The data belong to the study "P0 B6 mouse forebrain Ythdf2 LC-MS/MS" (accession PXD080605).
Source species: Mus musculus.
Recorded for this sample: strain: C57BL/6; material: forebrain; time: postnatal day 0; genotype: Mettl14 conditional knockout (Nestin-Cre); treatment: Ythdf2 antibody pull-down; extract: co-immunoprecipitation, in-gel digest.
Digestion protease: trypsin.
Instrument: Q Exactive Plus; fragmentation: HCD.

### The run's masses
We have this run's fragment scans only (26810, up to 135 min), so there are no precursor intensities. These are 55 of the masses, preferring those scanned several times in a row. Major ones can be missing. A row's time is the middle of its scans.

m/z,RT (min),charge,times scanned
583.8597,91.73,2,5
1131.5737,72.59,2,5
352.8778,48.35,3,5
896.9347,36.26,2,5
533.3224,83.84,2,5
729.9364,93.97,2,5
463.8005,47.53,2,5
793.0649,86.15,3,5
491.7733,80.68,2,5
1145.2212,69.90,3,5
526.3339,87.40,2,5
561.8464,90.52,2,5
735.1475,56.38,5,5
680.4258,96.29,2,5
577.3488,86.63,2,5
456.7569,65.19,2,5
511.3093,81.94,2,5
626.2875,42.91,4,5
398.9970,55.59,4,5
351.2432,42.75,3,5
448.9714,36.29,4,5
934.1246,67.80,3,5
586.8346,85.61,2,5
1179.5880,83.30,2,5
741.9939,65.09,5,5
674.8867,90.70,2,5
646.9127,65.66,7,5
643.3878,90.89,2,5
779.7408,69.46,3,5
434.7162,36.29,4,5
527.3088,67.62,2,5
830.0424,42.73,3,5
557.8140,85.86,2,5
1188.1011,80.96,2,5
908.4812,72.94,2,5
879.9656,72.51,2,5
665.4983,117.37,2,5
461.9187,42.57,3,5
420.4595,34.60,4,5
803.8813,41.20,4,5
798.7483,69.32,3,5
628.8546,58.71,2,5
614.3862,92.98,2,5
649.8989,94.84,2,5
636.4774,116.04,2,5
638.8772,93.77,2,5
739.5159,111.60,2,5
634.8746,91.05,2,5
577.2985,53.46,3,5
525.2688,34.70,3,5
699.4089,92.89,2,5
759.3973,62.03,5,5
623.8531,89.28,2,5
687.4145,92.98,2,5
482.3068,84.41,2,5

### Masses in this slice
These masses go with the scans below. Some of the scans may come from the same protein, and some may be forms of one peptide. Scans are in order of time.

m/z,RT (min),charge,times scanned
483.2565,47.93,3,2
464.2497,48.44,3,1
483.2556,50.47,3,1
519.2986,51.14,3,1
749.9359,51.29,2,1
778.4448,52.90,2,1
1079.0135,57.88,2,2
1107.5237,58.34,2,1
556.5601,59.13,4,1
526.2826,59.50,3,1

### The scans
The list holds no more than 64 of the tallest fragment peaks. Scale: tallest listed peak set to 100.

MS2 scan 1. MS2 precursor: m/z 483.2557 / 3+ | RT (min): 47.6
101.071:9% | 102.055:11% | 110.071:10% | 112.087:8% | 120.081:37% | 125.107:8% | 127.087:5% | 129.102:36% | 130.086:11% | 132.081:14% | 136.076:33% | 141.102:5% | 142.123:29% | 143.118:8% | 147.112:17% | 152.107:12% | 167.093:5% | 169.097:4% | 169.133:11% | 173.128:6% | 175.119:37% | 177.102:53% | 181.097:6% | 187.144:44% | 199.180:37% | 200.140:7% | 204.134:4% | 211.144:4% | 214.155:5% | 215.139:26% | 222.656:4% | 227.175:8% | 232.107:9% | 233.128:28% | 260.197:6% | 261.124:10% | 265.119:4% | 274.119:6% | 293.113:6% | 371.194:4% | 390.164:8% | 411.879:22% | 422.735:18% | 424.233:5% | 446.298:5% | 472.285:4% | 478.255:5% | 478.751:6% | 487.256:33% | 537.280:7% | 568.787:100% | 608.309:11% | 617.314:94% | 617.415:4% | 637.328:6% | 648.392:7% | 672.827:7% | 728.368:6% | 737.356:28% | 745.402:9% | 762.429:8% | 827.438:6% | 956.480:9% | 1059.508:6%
Interpreted peaks: 175.119 (y1 +R) | 222.656 (y3^2 +LR) | 745.402 (y5 +DE[Carbamidomethyl]) | 422.735 (y6^2 +V) | 487.256 (y7^2 +E) | 568.787 (y8^2 +Y) | 617.314 (y9^2 +P) | 411.879 (y9^3) | 215.139 (b2 +LT) | 637.328 (b10^2) | 728.368 (y5-NH3) | 827.438 (y6-NH3) | 956.480 (y7-NH3) | 478.255 (y7-H2O^2) | 608.309 (y9-H2O^2) | 187.144 (a2) | 233.128 (internal PY-CO) | 261.124 (internal PY) | 265.119 (internal YE-CO) | 293.113 (internal YE) | 390.164 (internal PYE) | 102.055 (immonium E) | 112.087 (immonium R-NH3) | 136.076 (immonium Y)
Likeliest peptide: LTPYEVDE[Carbamidomethyl]LRR, 0.45; or LTPYEVD[Carbamidomethyl]ELRR, 0.30
Too few site-determining ions to place the modification firmly.

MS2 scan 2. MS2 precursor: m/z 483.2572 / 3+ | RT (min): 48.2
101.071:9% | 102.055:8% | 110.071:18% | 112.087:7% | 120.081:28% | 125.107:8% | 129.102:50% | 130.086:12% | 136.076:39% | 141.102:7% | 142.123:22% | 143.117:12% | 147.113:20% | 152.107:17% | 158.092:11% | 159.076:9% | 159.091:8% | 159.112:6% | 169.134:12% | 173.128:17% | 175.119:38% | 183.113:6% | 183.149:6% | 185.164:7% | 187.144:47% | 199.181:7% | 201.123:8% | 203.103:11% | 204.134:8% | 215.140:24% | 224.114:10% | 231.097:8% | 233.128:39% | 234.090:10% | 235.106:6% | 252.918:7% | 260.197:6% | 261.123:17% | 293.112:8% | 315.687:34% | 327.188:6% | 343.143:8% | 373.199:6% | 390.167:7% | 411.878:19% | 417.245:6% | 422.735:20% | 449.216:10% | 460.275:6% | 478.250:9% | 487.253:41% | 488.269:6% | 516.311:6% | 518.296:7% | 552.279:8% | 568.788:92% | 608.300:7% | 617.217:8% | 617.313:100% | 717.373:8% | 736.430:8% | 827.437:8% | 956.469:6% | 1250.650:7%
Interpreted peaks: 175.119 (y1 +R) | 315.687 (y4^2 +E[Carbamidomethyl]LR) | 373.199 (y5^2 +D) | 422.735 (y6^2 +V) | 487.253 (y7^2 +E) | 568.788 (y8^2 +Y) | 617.313 (y9^2 +P) | 411.878 (y9^3) | 215.140 (b2 +LT) | 158.092 (y1-NH3) | 827.437 (y6-NH3) | 956.469 (y7-NH3) | 478.250 (y7-H2O^2) | 187.144 (a2) | 233.128 (internal PY-CO) | 261.123 (internal PY) | 293.112 (internal YE) | 390.167 (internal PYE) | 102.055 (immonium E) | 112.087 (immonium R-NH3) | 136.076 (immonium Y)
Likeliest peptide: LTPYEVDE[Carbamidomethyl]LRR, 0.70

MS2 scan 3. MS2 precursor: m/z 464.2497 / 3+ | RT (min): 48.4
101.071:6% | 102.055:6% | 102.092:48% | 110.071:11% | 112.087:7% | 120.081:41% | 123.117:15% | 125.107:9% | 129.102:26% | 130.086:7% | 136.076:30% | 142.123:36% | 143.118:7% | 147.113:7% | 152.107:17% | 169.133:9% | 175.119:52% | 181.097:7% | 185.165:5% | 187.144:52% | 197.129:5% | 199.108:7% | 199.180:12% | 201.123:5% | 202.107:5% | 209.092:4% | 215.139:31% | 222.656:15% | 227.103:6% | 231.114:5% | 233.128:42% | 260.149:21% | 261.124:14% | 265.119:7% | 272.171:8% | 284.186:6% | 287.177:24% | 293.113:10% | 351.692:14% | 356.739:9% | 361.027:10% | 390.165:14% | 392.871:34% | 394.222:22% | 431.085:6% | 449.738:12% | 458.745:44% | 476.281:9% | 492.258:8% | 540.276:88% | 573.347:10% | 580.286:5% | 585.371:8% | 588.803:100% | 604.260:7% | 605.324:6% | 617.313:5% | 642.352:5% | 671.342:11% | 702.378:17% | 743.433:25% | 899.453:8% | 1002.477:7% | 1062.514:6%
Interpreted peaks: 175.119 (y1 +R) | 222.656 (y3^2 +LR) | 573.347 (y4 +E) | 287.177 (y4^2) | 394.222 (y6^2 +VD) | 458.745 (y7^2 +E) | 540.276 (y8^2 +Y) | 588.803 (y9^2 +P) | 392.871 (y9^3) | 215.139 (b2 +LT) | 671.342 (y5-NH3) | 899.453 (y7-NH3) | 449.738 (y7-H2O^2) | 1062.514 (y8-NH3) | 580.286 (y9-NH3^2) | 197.129 (b2-H2O) | 187.144 (a2) | 181.097 (internal TP-H2O) | 199.108 (internal TP) | 233.128 (internal PY-CO) | 261.124 (internal PY) | 265.119 (internal YE-CO) | 293.113 (internal YE) | 390.165 (internal PYE) | 604.260 (internal PYEVD) | 102.055 (immonium E) | 112.087 (immonium R-NH3) | 136.076 (immonium Y)
Likeliest peptide: LTPYEVDELRR, 0.99

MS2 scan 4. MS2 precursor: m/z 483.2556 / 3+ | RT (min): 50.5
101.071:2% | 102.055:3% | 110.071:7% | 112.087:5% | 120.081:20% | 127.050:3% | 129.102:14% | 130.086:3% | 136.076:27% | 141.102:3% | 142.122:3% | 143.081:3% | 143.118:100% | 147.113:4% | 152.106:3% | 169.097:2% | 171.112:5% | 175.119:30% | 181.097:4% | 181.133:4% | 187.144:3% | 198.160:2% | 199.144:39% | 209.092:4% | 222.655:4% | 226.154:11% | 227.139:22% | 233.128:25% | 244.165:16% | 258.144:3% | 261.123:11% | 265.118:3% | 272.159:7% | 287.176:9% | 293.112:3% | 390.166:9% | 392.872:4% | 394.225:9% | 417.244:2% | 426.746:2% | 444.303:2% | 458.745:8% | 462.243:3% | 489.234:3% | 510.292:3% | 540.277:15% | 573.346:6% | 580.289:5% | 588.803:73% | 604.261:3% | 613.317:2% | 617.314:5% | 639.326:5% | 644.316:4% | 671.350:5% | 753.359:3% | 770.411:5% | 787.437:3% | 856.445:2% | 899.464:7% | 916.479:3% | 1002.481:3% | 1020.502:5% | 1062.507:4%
Against scan 3, the neutral mass is about 57.02 Da heavier. Recurring here: scan 3's y3^2, y4, y4^2, y6^2, y7^2, y8^2, y9^2 and y9^3. Shifted by that mass: scan 3's b2 to 272.159.
Interpreted peaks: 175.119 (y1 +R) | 444.303 (y3 +LR) | 222.655 (y3^2) | 573.346 (y4 +E) | 287.176 (y4^2) | 787.437 (y6 +VD) | 394.225 (y6^2) | 916.479 (y7 +E) | 458.745 (y7^2) | 540.277 (y8^2 +Y) | 588.803 (y9^2 +P) | 392.872 (y9^3) | 639.326 (y10^2 +T) | 171.112 (b1 +[Carbamidomethyl]-L) | 272.159 (b2 +T) | 671.350 (y5-NH3) | 770.411 (y6-NH3) | 899.464 (y7-NH3) | 580.289 (y9-NH3^2) | 143.118 (a1) | 244.165 (a2) | 233.128 (internal PY-CO) | 261.123 (internal PY) | 265.118 (internal YE-CO) | 293.112 (internal YE) | 390.166 (internal PYE) | 489.234 (internal PYEV) | 604.261 (internal PYEVD) | 102.055 (immonium E) | 112.087 (immonium R-NH3) | 136.076 (immonium Y)
Likeliest peptide: [Carbamidomethyl]-LTPYEVDELRR, 0.85

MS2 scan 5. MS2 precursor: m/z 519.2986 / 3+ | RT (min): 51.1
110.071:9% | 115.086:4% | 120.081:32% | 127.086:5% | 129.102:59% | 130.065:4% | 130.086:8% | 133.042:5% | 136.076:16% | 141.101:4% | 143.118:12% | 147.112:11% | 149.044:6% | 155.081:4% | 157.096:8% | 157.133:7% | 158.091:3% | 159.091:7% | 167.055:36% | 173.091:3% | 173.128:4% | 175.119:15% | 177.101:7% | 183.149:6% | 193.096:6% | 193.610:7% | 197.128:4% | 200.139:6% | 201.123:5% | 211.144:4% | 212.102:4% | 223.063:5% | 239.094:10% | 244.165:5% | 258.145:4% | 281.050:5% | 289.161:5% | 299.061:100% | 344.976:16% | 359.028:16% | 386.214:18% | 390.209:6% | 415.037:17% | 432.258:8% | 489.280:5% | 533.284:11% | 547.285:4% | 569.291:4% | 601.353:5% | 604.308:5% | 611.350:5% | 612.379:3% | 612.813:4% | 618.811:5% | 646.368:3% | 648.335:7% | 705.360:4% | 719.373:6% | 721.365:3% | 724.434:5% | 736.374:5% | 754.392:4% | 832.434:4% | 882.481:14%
Interpreted peaks: 175.119 (y1 +R) | 432.258 (y4 +VAS) | 547.285 (y5 +D) | 648.335 (y6 +T) | 719.373 (y7 +A) | 611.350 (b6) | 724.434 (b7 +L) | 158.091 (y1-NH3)
Likeliest peptide: [Carbamidomethyl]-SGKAPILIATDVASR, 0.30

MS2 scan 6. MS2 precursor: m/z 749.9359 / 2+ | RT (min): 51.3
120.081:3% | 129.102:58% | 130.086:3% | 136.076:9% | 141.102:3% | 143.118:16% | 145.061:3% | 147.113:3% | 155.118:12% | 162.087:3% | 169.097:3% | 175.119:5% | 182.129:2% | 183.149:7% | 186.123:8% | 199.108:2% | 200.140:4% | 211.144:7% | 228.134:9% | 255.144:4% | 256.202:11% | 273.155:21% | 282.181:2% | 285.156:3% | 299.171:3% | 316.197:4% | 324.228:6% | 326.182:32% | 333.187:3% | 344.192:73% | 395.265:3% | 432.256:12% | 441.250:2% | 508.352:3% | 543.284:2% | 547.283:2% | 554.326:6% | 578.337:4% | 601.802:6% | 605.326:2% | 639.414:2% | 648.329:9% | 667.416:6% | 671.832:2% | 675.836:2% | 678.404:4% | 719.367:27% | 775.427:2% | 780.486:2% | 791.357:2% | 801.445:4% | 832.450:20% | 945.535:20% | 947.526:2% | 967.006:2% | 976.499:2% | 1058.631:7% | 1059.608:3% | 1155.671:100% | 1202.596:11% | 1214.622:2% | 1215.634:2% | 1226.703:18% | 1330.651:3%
Interpreted peaks: 175.119 (y1 +R) | 333.187 (y3 +AS) | 432.256 (y4 +V) | 547.283 (y5 +D) | 648.329 (y6 +T) | 719.367 (y7 +A) | 832.450 (y8 +I) | 945.535 (y9 +L) | 1155.671 (y11 +PI) | 578.337 (y11^2) | 1226.703 (y12 +A) | 145.061 (b2 +SG) | 273.155 (b3 +K) | 344.192 (b4 +A) | 441.250 (b5 +P) | 554.326 (b6 +I) | 667.416 (b7 +L) | 255.144 (b3-H2O) | 326.182 (b4-H2O) | 316.197 (a4) | 639.414 (a7) | 141.102 (internal AP-CO) | 169.097 (internal AP) | 183.149 (internal PI-CO) | 186.123 (internal GK) | 200.140 (internal KA) | 211.144 (internal PI) | 282.181 (internal API) | 324.228 (internal PIL) | 395.265 (internal APIL) | 508.352 (internal PILIA)
Likeliest peptide: SGKAPILIATDVASR, 0.99

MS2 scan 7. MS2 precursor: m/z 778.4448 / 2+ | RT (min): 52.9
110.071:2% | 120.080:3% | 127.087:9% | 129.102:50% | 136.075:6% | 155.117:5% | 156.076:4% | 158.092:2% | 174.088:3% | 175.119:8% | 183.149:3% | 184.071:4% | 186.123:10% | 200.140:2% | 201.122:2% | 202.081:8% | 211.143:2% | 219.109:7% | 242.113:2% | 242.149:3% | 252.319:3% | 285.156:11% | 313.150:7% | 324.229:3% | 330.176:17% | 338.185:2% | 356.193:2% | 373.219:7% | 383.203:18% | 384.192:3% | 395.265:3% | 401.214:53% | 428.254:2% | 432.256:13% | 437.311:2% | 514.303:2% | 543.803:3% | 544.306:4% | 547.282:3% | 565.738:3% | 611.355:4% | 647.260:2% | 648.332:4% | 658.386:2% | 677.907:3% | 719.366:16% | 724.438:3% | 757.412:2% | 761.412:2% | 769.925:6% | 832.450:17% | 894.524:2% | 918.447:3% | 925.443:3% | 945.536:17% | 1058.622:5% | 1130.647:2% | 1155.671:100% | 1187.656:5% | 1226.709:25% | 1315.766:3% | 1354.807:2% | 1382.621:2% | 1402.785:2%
Relative to scan 6, this peptide measures about 57.02 Da heavier. The peaks in common include scan 6's y4, y5, y6, y7, y8, y9, y11 and y12. Shifted by that mass: scan 6's b2 to 202.081, b3 to 330.176, b4 to 401.214, b6 to 611.355, b7 to 724.438.
Interpreted peaks: 175.119 (y1 +R) | 432.256 (y4 +VAS) | 547.282 (y5 +D) | 648.332 (y6 +T) | 719.366 (y7 +A) | 832.450 (y8 +I) | 945.536 (y9 +L) | 1058.622 (y10 +I) | 1155.671 (y11 +P) | 1226.709 (y12 +A) | 1354.807 (y13 +K) | 677.907 (y13^2) | 202.081 (b2 +[Carbamidomethyl]-SG) | 330.176 (b3 +K) | 401.214 (b4 +A) | 611.355 (b6 +PI) | 724.438 (b7 +L) | 158.092 (y1-NH3) | 184.071 (b2-H2O) | 313.150 (b3-NH3) | 383.203 (b4-H2O) | 384.192 (b4-NH3) | 174.088 (a2) | 373.219 (a4) | 769.925 (parent-NH3^2) | 183.149 (internal PI-CO) | 186.123 (internal GK) | 200.140 (internal KA) | 211.143 (internal PI) | 324.229 (internal PIL) | 395.265 (internal APIL) | 437.311 (internal PILI)
Likeliest peptide: [Carbamidomethyl]-SGKAPILIATDVASR, 0.75

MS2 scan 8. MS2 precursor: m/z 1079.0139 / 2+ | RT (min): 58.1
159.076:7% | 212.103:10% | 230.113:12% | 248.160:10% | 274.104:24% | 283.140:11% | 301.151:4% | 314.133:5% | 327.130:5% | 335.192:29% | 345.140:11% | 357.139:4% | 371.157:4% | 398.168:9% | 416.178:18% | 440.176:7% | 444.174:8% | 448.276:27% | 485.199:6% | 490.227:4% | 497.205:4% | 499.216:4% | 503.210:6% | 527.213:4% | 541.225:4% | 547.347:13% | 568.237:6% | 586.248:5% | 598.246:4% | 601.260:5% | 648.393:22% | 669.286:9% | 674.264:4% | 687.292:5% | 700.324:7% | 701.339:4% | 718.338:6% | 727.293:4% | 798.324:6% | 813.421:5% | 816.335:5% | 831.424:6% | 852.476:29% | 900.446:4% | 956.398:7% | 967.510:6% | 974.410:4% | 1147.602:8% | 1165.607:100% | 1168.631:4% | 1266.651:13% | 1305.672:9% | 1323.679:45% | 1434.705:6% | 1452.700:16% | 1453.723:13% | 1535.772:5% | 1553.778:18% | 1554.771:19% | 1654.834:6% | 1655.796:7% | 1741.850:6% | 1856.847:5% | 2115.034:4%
Interpreted peaks: 248.160 (y2 +TK) | 335.192 (y3 +S) | 448.276 (y4 +L) | 547.347 (y5 +V) | 648.393 (y6 +T) | 852.476 (y8 +GF) | 967.510 (y9 +D) | 1165.607 (y11 +PT) | 1266.651 (y12 +T) | 1323.679 (y13 +G) | 1553.778 (y15 +TE) | 1654.834 (y16 +T) | 1741.850 (y17 +S) | 230.113 (b3 +AAS) | 301.151 (b4 +A) | 416.178 (b5 +D) | 503.210 (b6 +S) | 1147.602 (y11-H2O) | 1305.672 (y13-H2O) | 1434.705 (y14-H2O) | 1535.772 (y15-H2O) | 212.103 (b3-H2O) | 283.140 (b4-H2O) | 398.168 (b5-H2O) | 485.199 (b6-H2O) | 586.248 (b7-H2O) | 687.292 (b8-H2O) | 816.335 (b9-H2O) | 974.410 (b11-H2O) | 159.076 (internal AS) | 274.104 (internal SAD) | 314.133 (internal PTD) | 345.140 (internal ASAD) | 371.157 (internal PTDG) | 1554.771 (y15 iso1)
Likeliest peptide: AASADSTTEGTPTDGFTVLSTK, 0.99

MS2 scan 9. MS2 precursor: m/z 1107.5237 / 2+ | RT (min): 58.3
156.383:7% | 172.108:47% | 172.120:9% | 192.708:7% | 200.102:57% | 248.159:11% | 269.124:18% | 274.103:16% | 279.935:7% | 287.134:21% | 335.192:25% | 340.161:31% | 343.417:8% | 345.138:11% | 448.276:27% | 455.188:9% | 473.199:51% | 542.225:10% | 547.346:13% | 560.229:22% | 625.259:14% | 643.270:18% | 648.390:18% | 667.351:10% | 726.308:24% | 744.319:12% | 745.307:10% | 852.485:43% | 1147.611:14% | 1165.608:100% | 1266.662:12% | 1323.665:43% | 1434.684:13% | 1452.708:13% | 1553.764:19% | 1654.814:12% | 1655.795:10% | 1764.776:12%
Relative to scan 8, this peptide measures about 57.02 Da heavier. Recurring here: that scan's y5, y6, y8, y11, y12, y13, y15 and y16. Shifted by that mass: that scan's b3 to 287.134, b5 to 473.199, b6 to 560.229.
Interpreted peaks: 248.159 (y2 +TK) | 335.192 (y3 +S) | 448.276 (y4 +L) | 547.346 (y5 +V) | 648.390 (y6 +T) | 852.485 (y8 +GF) | 1165.608 (y11 +PTD) | 1266.662 (y12 +T) | 1323.665 (y13 +G) | 1452.708 (y14 +E) | 1553.764 (y15 +T) | 1654.814 (y16 +T) | 200.102 (b2 +[Carbamidomethyl]-AA) | 287.134 (b3 +S) | 473.199 (b5 +AD) | 560.229 (b6 +S) | 269.124 (b3-H2O) | 340.161 (b4-H2O) | 455.188 (b5-H2O) | 542.225 (b6-H2O) | 643.270 (b7-H2O) | 744.319 (b8-H2O) | 172.108 (a2) | 274.103 (internal SAD) | 345.138 (internal ASAD)
Likeliest peptide: [Carbamidomethyl]-AASADSTTEGTPTDGFTVLSTK, 0.75

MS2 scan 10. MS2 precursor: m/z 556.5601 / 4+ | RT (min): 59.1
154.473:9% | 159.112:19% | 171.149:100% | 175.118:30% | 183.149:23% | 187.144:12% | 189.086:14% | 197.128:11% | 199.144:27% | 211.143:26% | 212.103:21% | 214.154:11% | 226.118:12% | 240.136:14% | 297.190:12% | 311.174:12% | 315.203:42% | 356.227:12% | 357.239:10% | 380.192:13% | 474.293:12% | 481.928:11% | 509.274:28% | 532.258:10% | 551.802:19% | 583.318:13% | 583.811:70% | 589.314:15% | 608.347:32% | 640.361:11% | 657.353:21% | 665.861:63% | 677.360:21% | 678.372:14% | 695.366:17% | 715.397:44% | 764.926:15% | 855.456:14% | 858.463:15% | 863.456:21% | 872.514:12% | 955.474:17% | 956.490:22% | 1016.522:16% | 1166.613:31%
Interpreted peaks: 315.203 (y3 +PAK) | 551.802 (y9^2) | 665.861 (y11^2 +DL) | 715.397 (y12^2 +V) | 764.926 (y13^2 +V) | 197.128 (b2 +VP) | 509.274 (b5 +TPN) | 608.347 (b6 +V) | 695.366 (b7 +S) | 297.190 (y3-H2O) | 657.353 (y11-NH3^2) | 677.360 (b7-H2O) | 311.174 (internal PNV)
Likeliest peptide: VPTPNVSVVDLTC[Carbamidomethyl]RLEKPAK, 0.90

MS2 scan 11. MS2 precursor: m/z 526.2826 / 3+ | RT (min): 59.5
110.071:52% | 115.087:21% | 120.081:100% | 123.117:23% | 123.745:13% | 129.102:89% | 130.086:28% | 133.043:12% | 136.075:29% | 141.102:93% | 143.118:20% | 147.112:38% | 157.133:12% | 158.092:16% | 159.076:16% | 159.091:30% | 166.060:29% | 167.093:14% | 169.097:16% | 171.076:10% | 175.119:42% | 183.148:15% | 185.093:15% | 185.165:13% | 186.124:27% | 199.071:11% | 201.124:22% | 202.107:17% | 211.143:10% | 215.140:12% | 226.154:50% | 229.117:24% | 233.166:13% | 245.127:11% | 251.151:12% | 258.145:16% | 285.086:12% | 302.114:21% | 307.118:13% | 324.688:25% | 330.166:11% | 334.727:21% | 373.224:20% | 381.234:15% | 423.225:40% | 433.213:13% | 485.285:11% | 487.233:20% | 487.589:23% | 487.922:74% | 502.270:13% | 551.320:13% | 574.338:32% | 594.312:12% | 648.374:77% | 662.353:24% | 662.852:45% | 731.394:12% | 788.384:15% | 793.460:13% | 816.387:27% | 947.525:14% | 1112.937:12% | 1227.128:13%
Interpreted peaks: 147.112 (y1 +K) | 423.225 (y3 +FE) | 551.320 (y4 +K) | 648.374 (y5 +P) | 324.688 (y5^2) | 381.234 (y6^2 +L) | 186.124 (b1 +[Carbamidomethyl]-K) | 487.233 (b3 +WD) | 816.387 (b6 +LSE) | 129.102 (y1-H2O) | 130.086 (y1-NH3) | 258.145 (y2-H2O) | 594.312 (y10-H2O^2) | 330.166 (internal LSE) | 373.224 (internal PKF) | 502.270 (internal PKFE) | 120.081 (immonium F) | 159.091 (immonium W)
Likeliest peptide: [Carbamidomethyl]-KWDLSELPKFEK, 0.45; or K[Carbamidomethyl]WDLSELPKFEK, 0.20
Too few site-determining ions to place the modification firmly.

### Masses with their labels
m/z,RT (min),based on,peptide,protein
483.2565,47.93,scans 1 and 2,LTPYEVDE[Carbamidomethyl]LRR (uncertain),"Ddx17, if the peptide is right"
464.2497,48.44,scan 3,LTPYEVDELRR,Ddx17
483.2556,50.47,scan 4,[Carbamidomethyl]-LTPYEVDELRR,Ddx17
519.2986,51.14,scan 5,[Carbamidomethyl]-SGKAPILIATDVASR (only a guess),"Ddx17, if the peptide is right"
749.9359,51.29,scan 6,SGKAPILIATDVASR,Ddx17
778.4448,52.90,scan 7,[Carbamidomethyl]-SGKAPILIATDVASR (uncertain),"Ddx17, if the peptide is right"
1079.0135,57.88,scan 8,AASADSTTEGTPTDGFTVLSTK,Macroh2a1
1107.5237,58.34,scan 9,[Carbamidomethyl]-AASADSTTEGTPTDGFTVLSTK (uncertain),"Macroh2a1, if the peptide is right"
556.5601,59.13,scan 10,VPTPNVSVVDLTC[Carbamidomethyl]RLEKPAK,Gapdh
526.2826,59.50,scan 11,[Carbamidomethyl]-KWDLSELPKFEK (only a guess),"Ddx17, if the peptide is right"

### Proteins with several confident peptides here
- Scans 3, 4 and 6: 2 peptides of Probable ATP-dependent RNA helicase DDX17 (Ddx17, Q501J6). These scans cover residues 65-75 and 387-401 of its 650 residues. Scans 1, 2, 5, 7 and 11 may belong here too.